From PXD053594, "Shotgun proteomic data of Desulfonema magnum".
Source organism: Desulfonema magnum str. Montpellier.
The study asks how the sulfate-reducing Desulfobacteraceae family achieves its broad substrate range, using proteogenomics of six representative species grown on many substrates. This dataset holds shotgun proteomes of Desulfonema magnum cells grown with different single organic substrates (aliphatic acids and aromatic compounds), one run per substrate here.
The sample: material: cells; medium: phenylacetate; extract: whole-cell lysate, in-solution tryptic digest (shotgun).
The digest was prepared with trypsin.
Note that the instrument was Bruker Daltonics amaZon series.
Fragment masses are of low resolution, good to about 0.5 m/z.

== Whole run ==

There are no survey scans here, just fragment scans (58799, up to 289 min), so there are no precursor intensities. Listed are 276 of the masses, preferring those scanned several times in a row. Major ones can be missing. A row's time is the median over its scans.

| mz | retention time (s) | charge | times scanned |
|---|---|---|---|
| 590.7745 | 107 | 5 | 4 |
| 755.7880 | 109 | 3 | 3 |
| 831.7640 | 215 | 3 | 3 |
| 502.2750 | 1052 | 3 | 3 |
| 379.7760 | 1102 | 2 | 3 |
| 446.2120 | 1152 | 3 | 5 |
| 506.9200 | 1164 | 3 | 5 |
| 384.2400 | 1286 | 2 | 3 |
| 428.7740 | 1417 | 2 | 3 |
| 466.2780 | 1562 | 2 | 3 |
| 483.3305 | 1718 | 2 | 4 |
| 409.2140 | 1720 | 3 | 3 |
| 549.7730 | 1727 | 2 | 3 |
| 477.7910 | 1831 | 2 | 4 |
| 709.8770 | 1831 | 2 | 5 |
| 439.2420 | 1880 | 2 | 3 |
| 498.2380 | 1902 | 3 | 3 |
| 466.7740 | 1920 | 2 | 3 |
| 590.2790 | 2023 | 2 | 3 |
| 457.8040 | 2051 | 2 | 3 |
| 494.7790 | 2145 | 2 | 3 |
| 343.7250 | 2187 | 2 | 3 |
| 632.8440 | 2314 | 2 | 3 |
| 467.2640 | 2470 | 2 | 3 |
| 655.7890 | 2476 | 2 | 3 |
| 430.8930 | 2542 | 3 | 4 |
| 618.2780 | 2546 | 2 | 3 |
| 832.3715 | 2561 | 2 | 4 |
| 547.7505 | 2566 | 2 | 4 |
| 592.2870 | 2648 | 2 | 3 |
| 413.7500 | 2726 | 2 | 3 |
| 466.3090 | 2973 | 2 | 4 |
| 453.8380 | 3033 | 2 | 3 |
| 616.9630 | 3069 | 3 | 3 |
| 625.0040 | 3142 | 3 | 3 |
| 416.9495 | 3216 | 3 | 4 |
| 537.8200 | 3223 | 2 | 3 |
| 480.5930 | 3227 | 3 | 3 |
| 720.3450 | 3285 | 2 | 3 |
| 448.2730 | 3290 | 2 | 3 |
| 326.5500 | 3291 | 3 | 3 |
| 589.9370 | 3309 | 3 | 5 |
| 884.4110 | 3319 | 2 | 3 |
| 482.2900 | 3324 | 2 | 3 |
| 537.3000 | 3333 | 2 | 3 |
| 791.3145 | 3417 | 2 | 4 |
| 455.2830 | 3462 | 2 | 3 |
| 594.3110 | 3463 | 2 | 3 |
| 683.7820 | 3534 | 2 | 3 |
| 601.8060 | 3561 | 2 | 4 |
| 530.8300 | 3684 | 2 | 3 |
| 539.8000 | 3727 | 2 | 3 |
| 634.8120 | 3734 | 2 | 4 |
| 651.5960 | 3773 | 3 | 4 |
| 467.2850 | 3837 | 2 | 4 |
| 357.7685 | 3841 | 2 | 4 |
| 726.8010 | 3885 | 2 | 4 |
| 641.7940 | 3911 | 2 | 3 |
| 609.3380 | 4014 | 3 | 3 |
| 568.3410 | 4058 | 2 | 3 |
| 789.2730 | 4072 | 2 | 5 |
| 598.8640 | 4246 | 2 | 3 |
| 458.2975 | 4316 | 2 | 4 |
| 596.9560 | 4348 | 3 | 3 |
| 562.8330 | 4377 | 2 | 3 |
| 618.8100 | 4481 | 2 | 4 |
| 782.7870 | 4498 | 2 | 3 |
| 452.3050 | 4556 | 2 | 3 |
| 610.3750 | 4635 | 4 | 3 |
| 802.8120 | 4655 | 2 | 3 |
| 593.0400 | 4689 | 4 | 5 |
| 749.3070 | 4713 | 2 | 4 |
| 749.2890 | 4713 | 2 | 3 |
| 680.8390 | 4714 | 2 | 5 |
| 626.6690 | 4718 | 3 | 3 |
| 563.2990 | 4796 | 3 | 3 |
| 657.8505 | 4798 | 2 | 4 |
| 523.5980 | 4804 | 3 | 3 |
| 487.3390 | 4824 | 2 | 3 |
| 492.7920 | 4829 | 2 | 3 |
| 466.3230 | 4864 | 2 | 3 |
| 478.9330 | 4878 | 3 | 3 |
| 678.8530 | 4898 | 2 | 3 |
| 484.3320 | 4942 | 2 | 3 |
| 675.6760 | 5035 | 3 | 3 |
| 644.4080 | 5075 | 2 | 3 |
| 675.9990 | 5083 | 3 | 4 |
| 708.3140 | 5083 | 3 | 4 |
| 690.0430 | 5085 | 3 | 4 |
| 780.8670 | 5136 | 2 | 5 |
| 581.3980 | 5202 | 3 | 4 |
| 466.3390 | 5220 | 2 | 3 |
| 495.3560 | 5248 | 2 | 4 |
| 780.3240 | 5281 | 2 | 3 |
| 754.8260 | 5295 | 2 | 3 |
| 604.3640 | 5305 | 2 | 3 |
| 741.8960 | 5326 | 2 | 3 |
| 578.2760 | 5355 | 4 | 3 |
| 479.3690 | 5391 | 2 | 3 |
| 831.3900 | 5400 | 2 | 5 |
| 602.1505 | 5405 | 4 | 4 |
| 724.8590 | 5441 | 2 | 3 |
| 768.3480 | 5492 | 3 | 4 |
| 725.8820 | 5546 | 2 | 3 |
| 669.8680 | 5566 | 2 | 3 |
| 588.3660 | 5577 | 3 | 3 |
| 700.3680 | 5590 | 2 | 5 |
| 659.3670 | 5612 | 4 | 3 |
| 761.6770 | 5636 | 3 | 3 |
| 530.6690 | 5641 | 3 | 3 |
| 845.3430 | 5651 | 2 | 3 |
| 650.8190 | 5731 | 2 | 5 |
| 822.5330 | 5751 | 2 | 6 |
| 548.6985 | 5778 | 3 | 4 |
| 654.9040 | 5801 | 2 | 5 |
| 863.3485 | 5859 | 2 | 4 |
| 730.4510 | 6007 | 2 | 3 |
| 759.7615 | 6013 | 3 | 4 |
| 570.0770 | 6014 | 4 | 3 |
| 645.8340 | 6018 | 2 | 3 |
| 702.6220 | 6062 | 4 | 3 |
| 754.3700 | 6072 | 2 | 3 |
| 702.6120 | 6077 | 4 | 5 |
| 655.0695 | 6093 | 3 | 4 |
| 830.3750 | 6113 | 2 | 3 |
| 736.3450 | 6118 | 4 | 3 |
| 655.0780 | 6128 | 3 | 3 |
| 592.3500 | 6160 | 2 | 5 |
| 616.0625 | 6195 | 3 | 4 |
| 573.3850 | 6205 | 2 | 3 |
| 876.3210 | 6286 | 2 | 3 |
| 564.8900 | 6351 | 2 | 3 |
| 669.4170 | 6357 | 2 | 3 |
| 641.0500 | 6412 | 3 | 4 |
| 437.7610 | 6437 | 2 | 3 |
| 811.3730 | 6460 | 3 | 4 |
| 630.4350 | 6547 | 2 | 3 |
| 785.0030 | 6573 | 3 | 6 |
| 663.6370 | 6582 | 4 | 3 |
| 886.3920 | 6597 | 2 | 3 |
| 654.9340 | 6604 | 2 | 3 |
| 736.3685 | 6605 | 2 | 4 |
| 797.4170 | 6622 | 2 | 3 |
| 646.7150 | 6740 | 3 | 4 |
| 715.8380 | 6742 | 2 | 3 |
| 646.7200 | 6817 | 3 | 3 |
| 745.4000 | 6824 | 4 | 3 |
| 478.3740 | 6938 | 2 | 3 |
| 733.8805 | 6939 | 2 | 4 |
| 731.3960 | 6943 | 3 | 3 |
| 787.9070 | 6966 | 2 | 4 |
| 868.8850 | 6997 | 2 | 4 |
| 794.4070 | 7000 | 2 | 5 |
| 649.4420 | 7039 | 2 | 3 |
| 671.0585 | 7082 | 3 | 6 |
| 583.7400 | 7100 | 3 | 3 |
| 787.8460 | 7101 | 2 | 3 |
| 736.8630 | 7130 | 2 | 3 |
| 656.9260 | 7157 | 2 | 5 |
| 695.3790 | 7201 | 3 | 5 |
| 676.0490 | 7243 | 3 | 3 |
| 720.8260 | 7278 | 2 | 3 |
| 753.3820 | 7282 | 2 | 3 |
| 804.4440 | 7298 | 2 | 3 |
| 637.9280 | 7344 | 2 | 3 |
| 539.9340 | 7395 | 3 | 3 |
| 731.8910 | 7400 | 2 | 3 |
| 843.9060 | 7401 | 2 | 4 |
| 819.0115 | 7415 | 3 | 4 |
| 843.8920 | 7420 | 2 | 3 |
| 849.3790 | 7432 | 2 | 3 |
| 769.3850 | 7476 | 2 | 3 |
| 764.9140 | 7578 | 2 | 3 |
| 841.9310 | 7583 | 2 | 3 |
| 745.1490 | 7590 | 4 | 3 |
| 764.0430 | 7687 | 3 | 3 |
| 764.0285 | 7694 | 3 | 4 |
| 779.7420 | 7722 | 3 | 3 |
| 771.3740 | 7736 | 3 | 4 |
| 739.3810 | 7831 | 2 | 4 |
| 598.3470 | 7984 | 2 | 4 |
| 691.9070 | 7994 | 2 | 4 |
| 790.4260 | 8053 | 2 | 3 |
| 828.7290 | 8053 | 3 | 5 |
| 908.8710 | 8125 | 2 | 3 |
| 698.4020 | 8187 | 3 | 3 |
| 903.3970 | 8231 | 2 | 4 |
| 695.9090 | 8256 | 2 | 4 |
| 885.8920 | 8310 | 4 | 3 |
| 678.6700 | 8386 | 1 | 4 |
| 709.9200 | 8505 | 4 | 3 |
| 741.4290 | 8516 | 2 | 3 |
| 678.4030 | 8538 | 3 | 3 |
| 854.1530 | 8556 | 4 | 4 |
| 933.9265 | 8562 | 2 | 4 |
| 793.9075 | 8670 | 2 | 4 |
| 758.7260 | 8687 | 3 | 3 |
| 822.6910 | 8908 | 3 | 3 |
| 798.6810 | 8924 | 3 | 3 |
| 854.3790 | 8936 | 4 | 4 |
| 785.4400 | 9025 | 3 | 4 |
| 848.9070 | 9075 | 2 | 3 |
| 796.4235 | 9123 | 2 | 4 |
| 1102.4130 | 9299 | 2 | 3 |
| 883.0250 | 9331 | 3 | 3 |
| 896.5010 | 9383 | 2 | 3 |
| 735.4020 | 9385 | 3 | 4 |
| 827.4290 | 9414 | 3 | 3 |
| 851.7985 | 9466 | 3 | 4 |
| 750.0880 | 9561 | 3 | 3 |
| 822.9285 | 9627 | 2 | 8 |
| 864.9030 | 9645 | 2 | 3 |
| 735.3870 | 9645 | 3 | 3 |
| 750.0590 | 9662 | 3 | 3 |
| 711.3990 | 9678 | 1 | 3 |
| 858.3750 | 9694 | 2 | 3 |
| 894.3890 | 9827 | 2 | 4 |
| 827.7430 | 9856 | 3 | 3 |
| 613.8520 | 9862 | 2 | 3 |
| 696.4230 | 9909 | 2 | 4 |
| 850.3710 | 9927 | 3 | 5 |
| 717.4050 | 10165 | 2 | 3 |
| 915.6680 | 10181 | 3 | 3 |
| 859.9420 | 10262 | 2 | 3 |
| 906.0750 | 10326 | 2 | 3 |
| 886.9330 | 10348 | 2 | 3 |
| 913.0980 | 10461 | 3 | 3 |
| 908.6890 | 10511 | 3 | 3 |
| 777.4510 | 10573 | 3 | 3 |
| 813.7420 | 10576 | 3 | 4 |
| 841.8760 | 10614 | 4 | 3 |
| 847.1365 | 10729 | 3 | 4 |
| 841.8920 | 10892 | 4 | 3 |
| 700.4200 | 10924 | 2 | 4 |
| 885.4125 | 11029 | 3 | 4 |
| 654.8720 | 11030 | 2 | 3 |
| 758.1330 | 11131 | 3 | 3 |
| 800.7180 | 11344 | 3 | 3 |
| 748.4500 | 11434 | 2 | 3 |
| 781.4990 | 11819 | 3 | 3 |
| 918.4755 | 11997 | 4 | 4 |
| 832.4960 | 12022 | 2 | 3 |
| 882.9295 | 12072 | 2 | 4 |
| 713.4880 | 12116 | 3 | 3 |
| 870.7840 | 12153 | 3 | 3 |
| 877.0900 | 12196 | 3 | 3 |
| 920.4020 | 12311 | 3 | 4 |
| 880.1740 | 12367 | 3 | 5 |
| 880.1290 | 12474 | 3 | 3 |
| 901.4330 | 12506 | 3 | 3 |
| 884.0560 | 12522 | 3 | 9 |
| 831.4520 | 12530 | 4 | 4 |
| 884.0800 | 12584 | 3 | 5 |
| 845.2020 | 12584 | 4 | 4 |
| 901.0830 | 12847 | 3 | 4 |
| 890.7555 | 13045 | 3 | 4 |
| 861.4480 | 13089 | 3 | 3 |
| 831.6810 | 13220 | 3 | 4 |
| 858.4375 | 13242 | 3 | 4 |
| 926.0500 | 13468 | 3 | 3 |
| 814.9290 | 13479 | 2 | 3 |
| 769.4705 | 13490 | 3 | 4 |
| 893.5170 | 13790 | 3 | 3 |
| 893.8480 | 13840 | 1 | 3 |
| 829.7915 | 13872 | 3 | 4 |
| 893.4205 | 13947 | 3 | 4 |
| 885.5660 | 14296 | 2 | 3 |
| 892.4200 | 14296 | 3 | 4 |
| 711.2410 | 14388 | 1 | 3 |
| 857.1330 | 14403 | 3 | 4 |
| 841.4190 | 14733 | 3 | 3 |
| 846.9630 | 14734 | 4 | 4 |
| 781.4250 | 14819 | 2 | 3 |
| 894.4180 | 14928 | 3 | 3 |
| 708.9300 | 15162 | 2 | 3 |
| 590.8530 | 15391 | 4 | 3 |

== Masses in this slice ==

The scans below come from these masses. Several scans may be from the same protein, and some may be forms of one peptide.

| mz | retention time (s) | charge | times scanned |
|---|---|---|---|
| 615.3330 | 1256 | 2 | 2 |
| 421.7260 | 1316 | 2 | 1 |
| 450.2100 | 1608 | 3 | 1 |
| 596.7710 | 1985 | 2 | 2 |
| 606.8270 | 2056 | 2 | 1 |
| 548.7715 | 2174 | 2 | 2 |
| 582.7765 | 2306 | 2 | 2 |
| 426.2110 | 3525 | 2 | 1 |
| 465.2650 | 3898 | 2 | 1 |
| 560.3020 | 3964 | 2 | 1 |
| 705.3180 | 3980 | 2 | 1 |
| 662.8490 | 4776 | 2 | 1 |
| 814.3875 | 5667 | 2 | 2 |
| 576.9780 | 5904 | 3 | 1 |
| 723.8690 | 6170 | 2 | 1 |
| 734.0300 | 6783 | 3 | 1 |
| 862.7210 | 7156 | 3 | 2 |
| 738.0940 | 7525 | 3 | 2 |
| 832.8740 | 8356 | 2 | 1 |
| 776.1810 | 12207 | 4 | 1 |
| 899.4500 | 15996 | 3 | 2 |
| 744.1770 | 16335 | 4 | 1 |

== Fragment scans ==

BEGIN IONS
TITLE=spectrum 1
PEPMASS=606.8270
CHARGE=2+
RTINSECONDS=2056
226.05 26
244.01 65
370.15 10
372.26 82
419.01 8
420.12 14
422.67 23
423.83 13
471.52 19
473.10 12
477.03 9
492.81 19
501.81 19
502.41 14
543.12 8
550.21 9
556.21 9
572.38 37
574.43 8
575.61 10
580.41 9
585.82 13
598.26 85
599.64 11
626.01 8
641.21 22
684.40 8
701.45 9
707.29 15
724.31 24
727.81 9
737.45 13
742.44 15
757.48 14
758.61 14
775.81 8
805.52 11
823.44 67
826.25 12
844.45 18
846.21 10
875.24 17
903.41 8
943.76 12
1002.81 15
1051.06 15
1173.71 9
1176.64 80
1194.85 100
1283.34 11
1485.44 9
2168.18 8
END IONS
Leading candidate: (pyro)-QVGTSGQTVKPK (confidence 0.99)
Peak assignments: 226.05 = y2-H2O; 244.01 = y2; 372.26 = y3; 422.67 = y8^2; 471.52 = y4; 492.81 = y10-H2O^2; 501.81 = y10^2; 572.38 = y5; 598.26 = p-H2O^2; 641.21 = b7; 724.31 = b8-H2O; 742.44 = b8; 757.48 = y7; 823.44 = b9-H2O; 844.45 = y8; 1002.81 = y10

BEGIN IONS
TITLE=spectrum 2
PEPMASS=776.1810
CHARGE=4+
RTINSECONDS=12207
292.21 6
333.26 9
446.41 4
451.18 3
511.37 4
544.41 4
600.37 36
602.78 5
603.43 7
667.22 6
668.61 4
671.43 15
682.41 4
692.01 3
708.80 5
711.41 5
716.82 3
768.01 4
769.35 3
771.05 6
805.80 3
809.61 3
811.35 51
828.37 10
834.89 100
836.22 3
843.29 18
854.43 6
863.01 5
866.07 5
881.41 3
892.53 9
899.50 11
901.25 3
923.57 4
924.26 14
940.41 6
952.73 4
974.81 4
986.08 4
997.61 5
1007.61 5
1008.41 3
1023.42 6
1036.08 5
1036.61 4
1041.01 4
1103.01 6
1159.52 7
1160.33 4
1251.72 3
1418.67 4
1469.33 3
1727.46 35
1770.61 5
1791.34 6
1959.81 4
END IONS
Leading candidate: ALVNILPADAILLVPHDTFGMDLAPGLSVK isolated at M+1 (confidence 0.85) or ALVN(deam)ILPADAILLVPHDTFGMDLAPGLSVK (confidence 0.05)
Peak assignments, taking the likeliest candidate: 333.26 = y3; 446.41 = y4; 511.37 = b5; 544.41 = y11^2; 600.37 = y6; 668.61 = y13^2; 671.43 = y7; 843.29 = y16^2; 892.53 = y17^2; 899.50 = y9; 1007.61 = b19^2; 1036.08 = b20^2

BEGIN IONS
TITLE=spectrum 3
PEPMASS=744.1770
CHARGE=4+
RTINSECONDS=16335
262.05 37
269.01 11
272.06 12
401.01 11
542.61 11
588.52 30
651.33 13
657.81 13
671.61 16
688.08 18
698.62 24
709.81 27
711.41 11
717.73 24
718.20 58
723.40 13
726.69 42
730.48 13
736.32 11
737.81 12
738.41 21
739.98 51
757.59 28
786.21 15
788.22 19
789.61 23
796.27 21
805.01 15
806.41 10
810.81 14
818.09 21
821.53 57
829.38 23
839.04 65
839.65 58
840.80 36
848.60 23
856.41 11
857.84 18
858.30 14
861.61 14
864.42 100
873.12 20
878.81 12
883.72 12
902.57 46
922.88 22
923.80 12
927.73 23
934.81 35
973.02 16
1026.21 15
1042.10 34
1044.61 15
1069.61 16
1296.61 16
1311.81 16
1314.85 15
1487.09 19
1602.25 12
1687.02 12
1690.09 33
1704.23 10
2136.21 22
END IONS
Leading candidate: FTEQDTTVRVLETGVKVIDLLVPFPR isolated at M+1 (confidence 0.65)
Peak assignments: 272.06 = y2; 698.62 = y12^2; 711.41 = y6-NH3 or b19^3; 717.73 = y19^3; 726.69 = y13^2; 789.61 = b14^2; 806.41 = b7-NH3; 839.04 = b15^2; 1026.21 = y18^2; 1069.61 = y9; 1296.61 = y11

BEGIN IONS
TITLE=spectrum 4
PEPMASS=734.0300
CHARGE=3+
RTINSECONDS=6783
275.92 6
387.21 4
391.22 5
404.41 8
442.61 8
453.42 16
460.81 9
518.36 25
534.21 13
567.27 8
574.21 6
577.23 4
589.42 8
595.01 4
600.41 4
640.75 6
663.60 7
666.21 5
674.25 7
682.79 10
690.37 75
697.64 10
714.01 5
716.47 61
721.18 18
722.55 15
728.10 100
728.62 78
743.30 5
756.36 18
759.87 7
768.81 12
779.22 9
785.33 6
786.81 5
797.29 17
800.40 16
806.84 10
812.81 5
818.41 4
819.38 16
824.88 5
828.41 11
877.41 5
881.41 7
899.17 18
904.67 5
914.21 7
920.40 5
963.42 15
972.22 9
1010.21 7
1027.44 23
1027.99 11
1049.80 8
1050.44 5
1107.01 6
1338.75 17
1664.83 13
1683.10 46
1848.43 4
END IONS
Leading candidate: KEGYVQISDIFTETANQEK (confidence 0.99)
Peak assignments: 387.21 = y3-NH3; 404.41 = y3; 453.42 = b8^2; 460.81 = y8^2; 518.36 = y4; 534.21 = y9^2; 567.27 = b10^2; 577.23 = b5; 589.42 = y5; 640.75 = b11^2; 690.37 = y6; 728.10 = p-H2O^3; 756.36 = b13^2; 800.40 = b7-H2O; 806.84 = b14^2; 812.81 = y14^2; 818.41 = b7; 819.38 = y7; 899.17 = b16^2; 920.40 = y8; 972.22 = y17^2; 1027.44 = b18^2 or y18-H2O^2; 1050.44 = y9-NH3; 1664.83 = b15-H2O; 1683.10 = b15

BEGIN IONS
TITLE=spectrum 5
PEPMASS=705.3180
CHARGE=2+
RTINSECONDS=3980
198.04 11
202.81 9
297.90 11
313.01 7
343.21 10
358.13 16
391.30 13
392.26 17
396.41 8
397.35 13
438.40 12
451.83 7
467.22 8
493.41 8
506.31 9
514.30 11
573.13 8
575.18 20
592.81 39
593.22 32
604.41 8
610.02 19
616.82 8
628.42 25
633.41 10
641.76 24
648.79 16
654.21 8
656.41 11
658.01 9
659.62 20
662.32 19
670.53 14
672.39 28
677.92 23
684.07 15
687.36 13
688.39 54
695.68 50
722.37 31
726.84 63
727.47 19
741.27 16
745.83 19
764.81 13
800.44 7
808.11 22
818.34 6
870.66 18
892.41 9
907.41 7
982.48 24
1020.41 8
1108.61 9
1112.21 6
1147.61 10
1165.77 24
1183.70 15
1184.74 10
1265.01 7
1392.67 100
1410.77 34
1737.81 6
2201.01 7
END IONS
Leading candidate: IIAENFESDSER (confidence 0.95)
Peak assignments: 391.30 = y3; 506.31 = y4; 575.18 = y5-H2O; 593.22 = y5; 648.79 = y11^2; 670.53 = b6-H2O; 688.39 = b6; 722.37 = y6; 800.44 = b7-NH3; 1112.21 = y9; 1183.70 = y10; 1184.74 = y10 iso1

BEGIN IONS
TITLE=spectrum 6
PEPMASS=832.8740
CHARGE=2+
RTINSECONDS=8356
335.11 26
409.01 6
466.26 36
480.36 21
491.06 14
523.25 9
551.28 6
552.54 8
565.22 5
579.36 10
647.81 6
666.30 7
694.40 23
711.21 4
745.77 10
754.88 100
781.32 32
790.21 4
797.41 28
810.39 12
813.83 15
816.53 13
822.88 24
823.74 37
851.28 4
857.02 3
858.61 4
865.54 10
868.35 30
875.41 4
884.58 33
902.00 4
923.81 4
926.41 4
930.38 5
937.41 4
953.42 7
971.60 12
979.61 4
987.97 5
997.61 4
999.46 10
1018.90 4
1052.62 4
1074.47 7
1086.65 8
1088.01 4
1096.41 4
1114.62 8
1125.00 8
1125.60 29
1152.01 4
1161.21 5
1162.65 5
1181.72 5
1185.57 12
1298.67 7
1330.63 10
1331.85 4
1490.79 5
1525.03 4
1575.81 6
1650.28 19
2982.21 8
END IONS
Leading candidate: GVPLIADMSSDIMC(cam)R (confidence 0.99)
Peak assignments: 335.11 = y2; 466.26 = y3; 480.36 = b5; 523.25 = a6; 551.28 = b6; 579.36 = y4; 666.30 = b7; 694.40 = y5; 754.88 = y13^2; 781.32 = y6; 797.41 = b8; 823.74 = p-H2O^2; 851.28 = y7-NH3; 868.35 = y7; 884.58 = b9; 953.42 = b10-H2O; 971.60 = b10; 999.46 = y8; 1086.65 = b11; 1096.41 = y9-H2O; 1114.62 = y9; 1181.72 = b12-H2O; 1185.57 = y10; 1298.67 = y11; 1330.63 = b13

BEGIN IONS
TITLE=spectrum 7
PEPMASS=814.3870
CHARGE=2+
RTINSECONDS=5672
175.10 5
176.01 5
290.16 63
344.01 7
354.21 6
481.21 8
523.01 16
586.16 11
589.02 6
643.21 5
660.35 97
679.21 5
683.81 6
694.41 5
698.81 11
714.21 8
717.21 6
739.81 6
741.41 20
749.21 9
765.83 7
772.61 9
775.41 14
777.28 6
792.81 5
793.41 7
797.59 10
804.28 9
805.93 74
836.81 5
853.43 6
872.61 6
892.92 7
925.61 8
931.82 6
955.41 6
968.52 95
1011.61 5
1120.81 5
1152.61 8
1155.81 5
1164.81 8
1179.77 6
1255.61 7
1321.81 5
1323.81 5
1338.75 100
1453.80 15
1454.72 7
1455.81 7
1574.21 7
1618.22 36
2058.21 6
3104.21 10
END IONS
Leading candidate: RYEQYLDALADDR (confidence 0.99)
Peak assignments: 175.10 = y1; 290.16 = y2; 643.21 = y6-NH3; 660.35 = y6; 775.41 = y7; 853.43 = b6; 968.52 = b7; 1011.61 = a8; 1152.61 = b9; 1179.77 = y10; 1321.81 = b11-NH3; 1338.75 = b11; 1453.80 = b12

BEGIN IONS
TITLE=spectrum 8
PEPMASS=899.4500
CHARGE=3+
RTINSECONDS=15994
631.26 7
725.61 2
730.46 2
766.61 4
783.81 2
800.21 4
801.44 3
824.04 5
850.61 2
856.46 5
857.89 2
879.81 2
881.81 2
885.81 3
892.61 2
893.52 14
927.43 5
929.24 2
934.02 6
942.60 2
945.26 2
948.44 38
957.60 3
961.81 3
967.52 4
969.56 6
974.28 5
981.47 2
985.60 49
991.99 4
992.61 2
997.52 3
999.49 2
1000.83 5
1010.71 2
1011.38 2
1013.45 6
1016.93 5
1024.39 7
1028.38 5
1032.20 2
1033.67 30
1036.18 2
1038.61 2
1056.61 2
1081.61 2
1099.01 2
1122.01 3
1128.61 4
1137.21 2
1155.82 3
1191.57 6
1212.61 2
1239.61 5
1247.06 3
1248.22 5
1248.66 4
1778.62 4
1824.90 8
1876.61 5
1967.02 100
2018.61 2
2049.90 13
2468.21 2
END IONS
Leading candidate: EVVDPEDVDMLQDLIIAAVNEALGK (confidence 0.90)
Peak assignments: 631.26 = y6; 730.46 = y7; 800.21 = b14^2; 856.46 = b15^2; 893.52 = p-H2O^3; 948.44 = b17^2; 967.52 = y10-H2O; 985.60 = y10; 1033.67 = b19^2; 1247.06 = b23^2; 1824.90 = b16; 1967.02 = b18; 2468.21 = y23

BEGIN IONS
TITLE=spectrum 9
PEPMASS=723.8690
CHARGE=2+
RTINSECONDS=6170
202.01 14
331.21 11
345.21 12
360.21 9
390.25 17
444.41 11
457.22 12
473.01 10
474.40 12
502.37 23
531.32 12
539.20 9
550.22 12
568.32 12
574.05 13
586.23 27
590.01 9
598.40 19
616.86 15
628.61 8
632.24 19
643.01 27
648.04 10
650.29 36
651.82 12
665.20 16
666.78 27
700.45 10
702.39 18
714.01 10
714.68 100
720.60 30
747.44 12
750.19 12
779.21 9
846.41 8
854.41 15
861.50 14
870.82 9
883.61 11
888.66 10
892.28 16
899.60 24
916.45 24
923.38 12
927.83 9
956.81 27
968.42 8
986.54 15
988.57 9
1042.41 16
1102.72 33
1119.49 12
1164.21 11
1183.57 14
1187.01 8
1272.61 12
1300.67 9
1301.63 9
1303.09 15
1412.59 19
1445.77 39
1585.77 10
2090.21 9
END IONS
Leading candidate: TIEEINSEWVVK (confidence 0.99)
Peak assignments: 345.21 = y3; 473.01 = b4; 531.32 = y4; 568.32 = b5-H2O; 586.23 = b5; 616.86 = y10^2; 700.45 = b6; 714.68 = p-H2O^2; 747.44 = y6; 861.50 = y7; 916.45 = b8; 1102.72 = b9; 1183.57 = b10-H2O; 1300.67 = b11; 1301.63 = b11 iso1

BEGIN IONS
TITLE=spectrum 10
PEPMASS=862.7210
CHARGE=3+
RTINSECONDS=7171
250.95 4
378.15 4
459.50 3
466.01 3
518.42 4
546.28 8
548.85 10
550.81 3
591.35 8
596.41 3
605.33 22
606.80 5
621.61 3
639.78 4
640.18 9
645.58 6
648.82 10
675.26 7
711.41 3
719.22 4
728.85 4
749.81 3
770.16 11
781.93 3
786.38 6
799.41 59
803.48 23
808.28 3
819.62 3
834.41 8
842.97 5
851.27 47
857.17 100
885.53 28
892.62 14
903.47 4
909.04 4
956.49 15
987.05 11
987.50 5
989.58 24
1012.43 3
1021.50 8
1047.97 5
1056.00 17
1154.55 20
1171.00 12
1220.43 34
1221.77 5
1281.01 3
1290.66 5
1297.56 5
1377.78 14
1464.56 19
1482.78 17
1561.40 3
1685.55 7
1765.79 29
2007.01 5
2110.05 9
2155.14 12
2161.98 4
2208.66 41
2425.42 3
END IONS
Leading candidate: no confident match

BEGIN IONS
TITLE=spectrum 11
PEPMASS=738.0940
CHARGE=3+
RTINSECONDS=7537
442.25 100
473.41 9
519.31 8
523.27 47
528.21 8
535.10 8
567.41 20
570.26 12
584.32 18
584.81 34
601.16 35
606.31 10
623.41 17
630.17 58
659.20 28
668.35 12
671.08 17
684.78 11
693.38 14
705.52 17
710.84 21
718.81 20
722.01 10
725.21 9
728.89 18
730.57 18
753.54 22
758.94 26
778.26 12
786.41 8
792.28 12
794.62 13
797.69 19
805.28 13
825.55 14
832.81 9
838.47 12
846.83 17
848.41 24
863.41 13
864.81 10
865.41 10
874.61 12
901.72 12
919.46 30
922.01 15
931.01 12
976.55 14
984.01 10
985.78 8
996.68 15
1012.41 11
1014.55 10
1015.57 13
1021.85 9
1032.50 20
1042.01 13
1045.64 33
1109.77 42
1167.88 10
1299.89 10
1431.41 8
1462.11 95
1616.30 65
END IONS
Leading candidate: GISLILVEADRPGVSVSDVGTK (confidence 0.99)
Peak assignments: 519.31 = y5; 523.27 = y11^2; 584.81 = b11^2; 601.16 = y12^2; 606.31 = y6; 659.20 = y13^2; 705.52 = y7; 758.94 = y15^2; 792.28 = y8; 825.55 = b8; 865.41 = y17^2; 874.61 = y9-NH3; 1021.85 = y20^2; 1045.64 = y11; 1167.88 = b11

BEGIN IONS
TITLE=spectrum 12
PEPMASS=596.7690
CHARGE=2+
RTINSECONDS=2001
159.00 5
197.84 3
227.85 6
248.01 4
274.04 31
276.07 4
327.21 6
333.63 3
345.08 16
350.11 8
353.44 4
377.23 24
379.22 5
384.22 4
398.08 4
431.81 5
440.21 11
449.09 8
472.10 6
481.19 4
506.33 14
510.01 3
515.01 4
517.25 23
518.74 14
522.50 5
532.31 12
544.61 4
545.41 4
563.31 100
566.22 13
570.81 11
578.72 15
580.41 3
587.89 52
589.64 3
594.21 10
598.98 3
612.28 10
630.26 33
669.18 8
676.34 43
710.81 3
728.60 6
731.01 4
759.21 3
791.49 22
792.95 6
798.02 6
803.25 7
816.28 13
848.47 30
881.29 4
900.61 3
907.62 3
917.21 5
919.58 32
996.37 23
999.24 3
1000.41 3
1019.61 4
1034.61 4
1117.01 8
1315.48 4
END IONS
Leading candidate: TGDAGDLGETTR (confidence 0.99)
Peak assignments: 159.00 = b2; 274.04 = b3; 276.07 = y2; 327.21 = b4-H2O; 345.08 = b4; 377.23 = y3; 384.22 = b5-H2O; 506.33 = y4; 517.25 = b6; 545.41 = y5-H2O; 563.31 = y5; 587.89 = p-H2O^2; 612.28 = b7-H2O; 630.26 = b7; 669.18 = b8-H2O; 676.34 = y6; 791.49 = y7; 816.28 = b9; 848.47 = y8; 917.21 = b10; 919.58 = y9; 1000.41 = b11-H2O; 1034.61 = y10

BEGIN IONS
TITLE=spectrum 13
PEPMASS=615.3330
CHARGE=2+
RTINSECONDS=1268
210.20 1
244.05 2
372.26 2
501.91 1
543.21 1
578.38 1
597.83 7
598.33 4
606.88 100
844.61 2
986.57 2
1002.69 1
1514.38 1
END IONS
Leading candidate: QVGTSGQTVKPK (confidence 0.90)
Peak assignments: 210.20 = b2-H2O; 244.05 = y2; 372.26 = y3; 986.57 = b10

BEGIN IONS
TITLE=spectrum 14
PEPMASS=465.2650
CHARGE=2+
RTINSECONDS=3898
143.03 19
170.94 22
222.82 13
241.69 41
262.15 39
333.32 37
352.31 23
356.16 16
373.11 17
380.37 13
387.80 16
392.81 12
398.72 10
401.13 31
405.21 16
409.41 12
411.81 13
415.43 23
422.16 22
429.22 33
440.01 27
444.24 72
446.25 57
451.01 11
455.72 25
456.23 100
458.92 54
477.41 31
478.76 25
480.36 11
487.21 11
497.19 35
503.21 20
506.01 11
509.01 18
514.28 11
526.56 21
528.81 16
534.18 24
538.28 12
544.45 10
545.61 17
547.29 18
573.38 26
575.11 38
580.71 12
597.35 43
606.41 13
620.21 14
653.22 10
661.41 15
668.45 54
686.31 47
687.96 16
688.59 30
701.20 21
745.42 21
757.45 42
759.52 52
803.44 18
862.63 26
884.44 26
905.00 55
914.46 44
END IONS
Leading candidate: AVALELASR (confidence 0.99)
Peak assignments: 143.03 = a2; 170.94 = b2; 262.15 = y2; 333.32 = y3; 380.37 = y7^2; 446.25 = y4; 456.23 = p-H2O^2; 575.11 = y5; 597.35 = b6; 668.45 = b7; 688.59 = y6; 759.52 = y7

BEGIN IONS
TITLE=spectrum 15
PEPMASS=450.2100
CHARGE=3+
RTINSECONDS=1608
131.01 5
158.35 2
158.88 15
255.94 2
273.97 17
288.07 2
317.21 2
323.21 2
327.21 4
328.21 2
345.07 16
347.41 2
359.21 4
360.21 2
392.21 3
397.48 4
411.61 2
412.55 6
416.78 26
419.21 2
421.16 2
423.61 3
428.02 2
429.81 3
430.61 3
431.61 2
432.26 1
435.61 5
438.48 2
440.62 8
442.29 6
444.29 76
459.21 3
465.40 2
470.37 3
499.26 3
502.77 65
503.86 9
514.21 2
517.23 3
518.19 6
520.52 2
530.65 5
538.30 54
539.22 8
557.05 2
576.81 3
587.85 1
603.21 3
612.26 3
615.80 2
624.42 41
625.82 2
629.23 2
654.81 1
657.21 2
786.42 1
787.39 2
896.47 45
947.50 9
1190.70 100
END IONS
Relative to scan 12, the neutral mass is about 156.08 Da heavier. The peaks in common include scan 12's b2, b3, b4 and b6. Shifted by that mass: scan 12's y7 to 947.50 (y8 here), y10 to 1190.70 (y11 here).
Leading candidate: TGDAGDLGETTRR (confidence 0.99)
Peak assignments: 131.01 = a2; 158.88 = b2; 255.94 = b3-H2O; 273.97 = b3; 327.21 = b4-H2O; 345.07 = b4; 416.78 = y7^2 or y12^3; 444.29 = p-H2O^3; 459.21 = b10^2; 502.77 = y9^2; 517.23 = b6; 538.30 = y10^2; 612.26 = b7-H2O; 624.42 = y12^2; 947.50 = y8; 1190.70 = y11

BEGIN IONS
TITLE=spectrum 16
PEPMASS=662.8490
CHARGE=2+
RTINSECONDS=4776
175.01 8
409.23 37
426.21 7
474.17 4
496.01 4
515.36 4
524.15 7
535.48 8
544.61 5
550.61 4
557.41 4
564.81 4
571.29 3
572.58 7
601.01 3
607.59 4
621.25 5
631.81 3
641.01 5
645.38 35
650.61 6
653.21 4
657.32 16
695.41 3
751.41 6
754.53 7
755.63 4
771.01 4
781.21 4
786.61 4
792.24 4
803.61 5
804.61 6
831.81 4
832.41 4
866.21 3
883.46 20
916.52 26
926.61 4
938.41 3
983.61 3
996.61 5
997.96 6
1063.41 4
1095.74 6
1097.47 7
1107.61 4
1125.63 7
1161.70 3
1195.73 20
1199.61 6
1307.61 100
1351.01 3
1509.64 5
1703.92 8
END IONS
Leading candidate: KAELEVMDSFR (confidence 0.99)
Peak assignments: 175.01 = y1; 409.23 = y3; 524.15 = y4; 571.29 = b5; 754.53 = y6; 755.63 = y6 iso1; 883.46 = y7; 916.52 = b8; 996.61 = y8; 1107.61 = y9-H2O; 1125.63 = y9

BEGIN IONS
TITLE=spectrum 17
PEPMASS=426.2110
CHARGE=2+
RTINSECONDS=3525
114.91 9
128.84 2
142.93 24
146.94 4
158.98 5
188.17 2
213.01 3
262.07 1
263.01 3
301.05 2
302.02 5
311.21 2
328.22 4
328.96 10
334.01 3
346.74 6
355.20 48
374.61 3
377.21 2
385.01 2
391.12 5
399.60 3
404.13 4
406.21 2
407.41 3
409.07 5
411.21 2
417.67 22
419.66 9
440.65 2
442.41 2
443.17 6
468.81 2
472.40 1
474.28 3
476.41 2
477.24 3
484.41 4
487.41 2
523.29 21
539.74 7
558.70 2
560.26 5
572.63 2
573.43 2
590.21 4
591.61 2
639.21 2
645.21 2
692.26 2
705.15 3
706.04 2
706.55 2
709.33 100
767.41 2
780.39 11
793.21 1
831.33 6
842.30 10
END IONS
Leading candidate: AAWNFDK (confidence 0.99)
Peak assignments: 114.91 = a2; 142.93 = b2; 146.94 = y1; 158.98 = imm(W); 301.05 = a3; 311.21 = b3-H2O; 328.96 = b3; 355.20 = y5^2; 409.07 = y3; 443.17 = b4; 523.29 = y4; 590.21 = b5; 705.15 = b6; 709.33 = y5; 780.39 = y6

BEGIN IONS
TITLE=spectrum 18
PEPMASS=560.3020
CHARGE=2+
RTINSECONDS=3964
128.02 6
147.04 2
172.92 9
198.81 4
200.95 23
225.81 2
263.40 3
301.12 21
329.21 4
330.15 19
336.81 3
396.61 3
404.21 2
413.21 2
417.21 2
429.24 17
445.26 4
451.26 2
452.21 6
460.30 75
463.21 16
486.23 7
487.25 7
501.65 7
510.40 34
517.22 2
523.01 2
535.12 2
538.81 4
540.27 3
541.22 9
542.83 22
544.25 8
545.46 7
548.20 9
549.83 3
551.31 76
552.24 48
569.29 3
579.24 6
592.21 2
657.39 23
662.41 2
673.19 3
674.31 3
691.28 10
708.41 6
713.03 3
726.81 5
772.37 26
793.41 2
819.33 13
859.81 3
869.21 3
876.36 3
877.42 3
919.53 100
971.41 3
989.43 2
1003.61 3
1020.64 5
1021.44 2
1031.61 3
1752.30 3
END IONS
Leading candidate: VTFDVEQGPK (confidence 0.99)
Peak assignments: 147.04 = y1; 172.92 = a2; 200.95 = b2; 301.12 = y3; 329.21 = y6^2; 330.15 = b3-H2O; 429.24 = y4; 445.26 = b4-H2O; 451.26 = y8-H2O^2; 460.30 = y8^2; 463.21 = b4; 510.40 = y9^2; 540.27 = y5-H2O; 541.22 = y5-NH3; 544.25 = b5-H2O; 551.31 = p-H2O^2; 657.39 = y6; 674.31 = b6-NH3; 691.28 = b6; 772.37 = y7; 819.33 = b7; 876.36 = b8; 919.53 = y8

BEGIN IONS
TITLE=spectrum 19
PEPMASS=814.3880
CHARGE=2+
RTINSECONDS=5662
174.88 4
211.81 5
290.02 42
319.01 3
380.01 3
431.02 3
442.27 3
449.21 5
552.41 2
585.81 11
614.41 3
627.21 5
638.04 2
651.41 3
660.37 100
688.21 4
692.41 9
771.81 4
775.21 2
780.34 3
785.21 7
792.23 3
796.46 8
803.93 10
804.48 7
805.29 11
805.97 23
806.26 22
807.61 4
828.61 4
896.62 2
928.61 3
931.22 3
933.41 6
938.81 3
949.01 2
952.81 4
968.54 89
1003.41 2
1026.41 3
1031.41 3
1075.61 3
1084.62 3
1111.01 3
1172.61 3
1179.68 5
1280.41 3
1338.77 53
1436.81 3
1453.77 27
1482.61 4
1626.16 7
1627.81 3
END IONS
Same precursor as scan 7 and at about the same time. The peaks in common include scan 7's b7, b11, b12, y2, y6 and y10.
Leading candidate: RYEQYLDALADDR (confidence 0.90)
Peak assignments: 290.02 = y2; 449.21 = b3; 660.37 = y6; 805.29 = p-H2O^2; 806.26 = p-NH3^2; 968.54 = b7; 1179.68 = y10; 1338.77 = b11; 1436.81 = b12-NH3; 1453.77 = b12

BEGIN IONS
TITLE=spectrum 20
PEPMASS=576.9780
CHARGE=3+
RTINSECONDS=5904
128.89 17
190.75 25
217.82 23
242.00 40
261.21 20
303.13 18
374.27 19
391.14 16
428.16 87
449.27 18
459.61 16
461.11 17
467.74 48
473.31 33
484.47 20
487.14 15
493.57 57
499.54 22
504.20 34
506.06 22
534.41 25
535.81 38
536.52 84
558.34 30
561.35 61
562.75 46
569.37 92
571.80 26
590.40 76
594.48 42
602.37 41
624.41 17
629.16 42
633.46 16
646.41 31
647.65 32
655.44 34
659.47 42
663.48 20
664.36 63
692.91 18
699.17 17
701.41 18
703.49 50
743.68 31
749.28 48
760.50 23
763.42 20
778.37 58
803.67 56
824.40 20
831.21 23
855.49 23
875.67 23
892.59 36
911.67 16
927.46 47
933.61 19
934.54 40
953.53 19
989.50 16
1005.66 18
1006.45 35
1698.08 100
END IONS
Leading candidate: DTGKPIMMPVGEAGLGR (confidence 0.99)
Peak assignments: 374.27 = a4; 428.16 = y9^2; 473.31 = y5; 493.57 = y10^2; 535.81 = b10^2; 602.37 = y6; 629.16 = b12^2; 655.44 = b13-H2O^2 or y13-H2O^2; 659.47 = y7; 664.36 = y13^2 or b13^2; 692.91 = b14^2; 749.28 = b15^2; 778.37 = b16^2; 855.49 = y9; 953.53 = b9-H2O

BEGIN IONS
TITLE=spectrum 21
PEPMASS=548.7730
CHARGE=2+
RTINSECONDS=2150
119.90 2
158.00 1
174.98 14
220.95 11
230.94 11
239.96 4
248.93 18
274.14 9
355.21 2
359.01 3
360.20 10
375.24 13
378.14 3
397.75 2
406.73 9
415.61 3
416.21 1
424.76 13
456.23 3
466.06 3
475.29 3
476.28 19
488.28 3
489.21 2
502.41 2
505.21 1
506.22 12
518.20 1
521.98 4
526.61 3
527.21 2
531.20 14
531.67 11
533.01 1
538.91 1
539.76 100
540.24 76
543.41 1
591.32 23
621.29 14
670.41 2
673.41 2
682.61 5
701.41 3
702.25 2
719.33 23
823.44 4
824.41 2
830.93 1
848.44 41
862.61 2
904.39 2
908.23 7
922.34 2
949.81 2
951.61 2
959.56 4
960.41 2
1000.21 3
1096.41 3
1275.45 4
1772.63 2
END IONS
Leading candidate: FTEQDTTVR (confidence 0.99)
Peak assignments: 174.98 = y1; 248.93 = b2; 274.14 = y2; 360.20 = b3-H2O; 375.24 = y3; 378.14 = b3; 415.61 = y7-H2O^2; 424.76 = y7^2; 475.29 = y8^2; 476.28 = y4; 488.28 = b4-H2O; 506.22 = b4; 539.76 = p-H2O^2; 591.32 = y5; 621.29 = b5; 701.41 = y6-H2O; 719.33 = y6; 823.44 = b7; 824.41 = b7 iso1; 848.44 = y7; 904.39 = b8-H2O; 922.34 = b8

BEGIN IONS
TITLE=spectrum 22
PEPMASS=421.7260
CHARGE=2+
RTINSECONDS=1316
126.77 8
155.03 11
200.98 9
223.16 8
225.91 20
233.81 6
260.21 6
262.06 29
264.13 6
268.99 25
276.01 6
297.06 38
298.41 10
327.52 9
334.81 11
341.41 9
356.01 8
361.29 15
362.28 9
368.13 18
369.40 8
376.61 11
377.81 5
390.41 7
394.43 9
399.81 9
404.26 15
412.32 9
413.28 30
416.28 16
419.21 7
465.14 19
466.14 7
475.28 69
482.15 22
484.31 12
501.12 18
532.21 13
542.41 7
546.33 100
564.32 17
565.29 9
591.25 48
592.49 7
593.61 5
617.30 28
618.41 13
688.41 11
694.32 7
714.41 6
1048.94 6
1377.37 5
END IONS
Leading candidate: GPAAANVSR (confidence 0.99)
Peak assignments: 155.03 = b2; 262.06 = y2; 297.06 = b4; 361.29 = y3; 368.13 = b5; 465.14 = b6-NH3; 466.14 = b6-NH3 iso1; 475.28 = y4; 482.15 = b6; 546.33 = y5; 564.32 = b7-NH3; 617.30 = y6; 618.41 = y6 iso1; 688.41 = y7

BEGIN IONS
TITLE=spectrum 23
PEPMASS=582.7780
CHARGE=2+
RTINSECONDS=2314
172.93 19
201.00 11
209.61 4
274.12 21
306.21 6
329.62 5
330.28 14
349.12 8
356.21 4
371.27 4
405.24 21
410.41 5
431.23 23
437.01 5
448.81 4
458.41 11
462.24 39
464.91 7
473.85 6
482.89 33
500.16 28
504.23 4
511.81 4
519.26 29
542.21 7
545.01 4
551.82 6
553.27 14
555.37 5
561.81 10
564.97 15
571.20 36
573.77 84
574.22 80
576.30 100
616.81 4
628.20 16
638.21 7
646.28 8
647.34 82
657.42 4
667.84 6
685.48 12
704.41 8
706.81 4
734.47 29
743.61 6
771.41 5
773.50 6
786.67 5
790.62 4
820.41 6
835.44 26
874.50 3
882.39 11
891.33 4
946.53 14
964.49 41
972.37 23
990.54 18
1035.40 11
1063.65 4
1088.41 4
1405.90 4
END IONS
Leading candidate: TVETSAGGGMVR (confidence 0.99)
Peak assignments: 201.00 = b2; 274.12 = y2; 330.28 = b3; 405.24 = y3; 431.23 = b4; 462.24 = y4; 473.85 = y10-H2O^2; 482.89 = y10^2; 500.16 = b5-H2O; 519.26 = y5; 571.20 = b6-H2O; 573.77 = p-H2O^2; 576.30 = y6; 646.28 = b7; 647.34 = y7; 734.47 = y8; 835.44 = y9; 891.33 = b10; 946.53 = y10-H2O; 964.49 = y10; 972.37 = b11-H2O; 990.54 = b11; 1063.65 = y11

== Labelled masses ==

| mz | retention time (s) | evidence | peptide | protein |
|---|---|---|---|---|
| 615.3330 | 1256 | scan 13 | QVGTSGQTVKPK | Electron transfer flavoprotein (A0A975BGC6) |
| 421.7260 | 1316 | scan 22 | GPAAANVSR | a variant or close relative of cspA4 |
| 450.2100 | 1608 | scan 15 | TGDAGDLGETTRR | Electron transfer flavoprotein (A0A975BGC6) |
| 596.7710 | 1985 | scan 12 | TGDAGDLGETTR | Electron transfer flavoprotein (A0A975BGC6) |
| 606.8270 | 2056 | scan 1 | (pyro)-QVGTSGQTVKPK | Electron transfer flavoprotein (A0A975BGC6) |
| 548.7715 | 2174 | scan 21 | FTEQDTTVR | atpD |
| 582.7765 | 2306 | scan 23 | TVETSAGGGMVR | Nucleoid-associated protein dnm_020120 (A0A975GLU4) |
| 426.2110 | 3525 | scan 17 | AAWNFDK | acdA4 |
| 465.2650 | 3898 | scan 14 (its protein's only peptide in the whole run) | AVALELASR | fabG (rests on one peptide) |
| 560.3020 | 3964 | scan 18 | VTFDVEQGPK | cspA4 |
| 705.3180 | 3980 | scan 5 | IIAENFESDSER | hbsA |
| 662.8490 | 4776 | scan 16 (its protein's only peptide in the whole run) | KAELEVMDSFR | Heavy-metal chelation domain-containing protein, DUF4213 domain-containing (A0A975BTA3) (rests on one peptide) |
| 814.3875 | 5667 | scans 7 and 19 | RYEQYLDALADDR | Acetyl-CoA acetyltransferase (A0A975GRY0) |
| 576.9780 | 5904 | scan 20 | DTGKPIMMPVGEAGLGR | atpD |
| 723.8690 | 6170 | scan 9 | TIEEINSEWVVK | dctP2 |
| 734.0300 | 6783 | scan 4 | KEGYVQISDIFTETANQEK | rbr2 |
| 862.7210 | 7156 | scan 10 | no label | - |
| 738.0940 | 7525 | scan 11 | GISLILVEADRPGVSVSDVGTK | acdA4 |
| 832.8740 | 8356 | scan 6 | GVPLIADMSSDIMC(cam)R | serC |
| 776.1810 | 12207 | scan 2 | ALVNILPADAILLVPHDTFGMDLAPGLSVK isolated at M+1 | Electron transfer flavoprotein (A0A975BGC6) |
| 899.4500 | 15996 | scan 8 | EVVDPEDVDMLQDLIIAAVNEALGK | Nucleoid-associated protein dnm_020120 (A0A975GLU4) |
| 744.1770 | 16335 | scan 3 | FTEQDTTVRVLETGVKVIDLLVPFPR isolated at M+1 (uncertain) | atpD, if the peptide is right |

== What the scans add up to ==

- Scans 1, 2, 12, 13 and 15: 4 peptides of Electron transfer flavoprotein (dnm_006980, A0A975BGC6). These scans cover residues 74-103, 171-183 and 247-258 of its 319 residues.
- Scans 8 and 23: 2 peptides of Nucleoid-associated protein dnm_020120 (dnm_020120, A0A975GLU4). These scans cover residues 30-41 and 58-82 of its 104 residues.
- Scans 11 and 17: 2 peptides of Acyl-CoA dehydrogenase (acdA4, A0A975BXT1). These scans cover residues 183-204 and 305-311 of its 385 residues.
- Scans 18 and 22: 2 peptides of Major cold shock protein (cspA4, A0A975GVI8) or of its close relatives.
- Scans 20 and 21: 2 peptides of ATP synthase subunit beta (atpD, A0A975BXK7). These scans cover residues 78-94 and 124-132 of its 471 residues. Scan 3 may belong here too.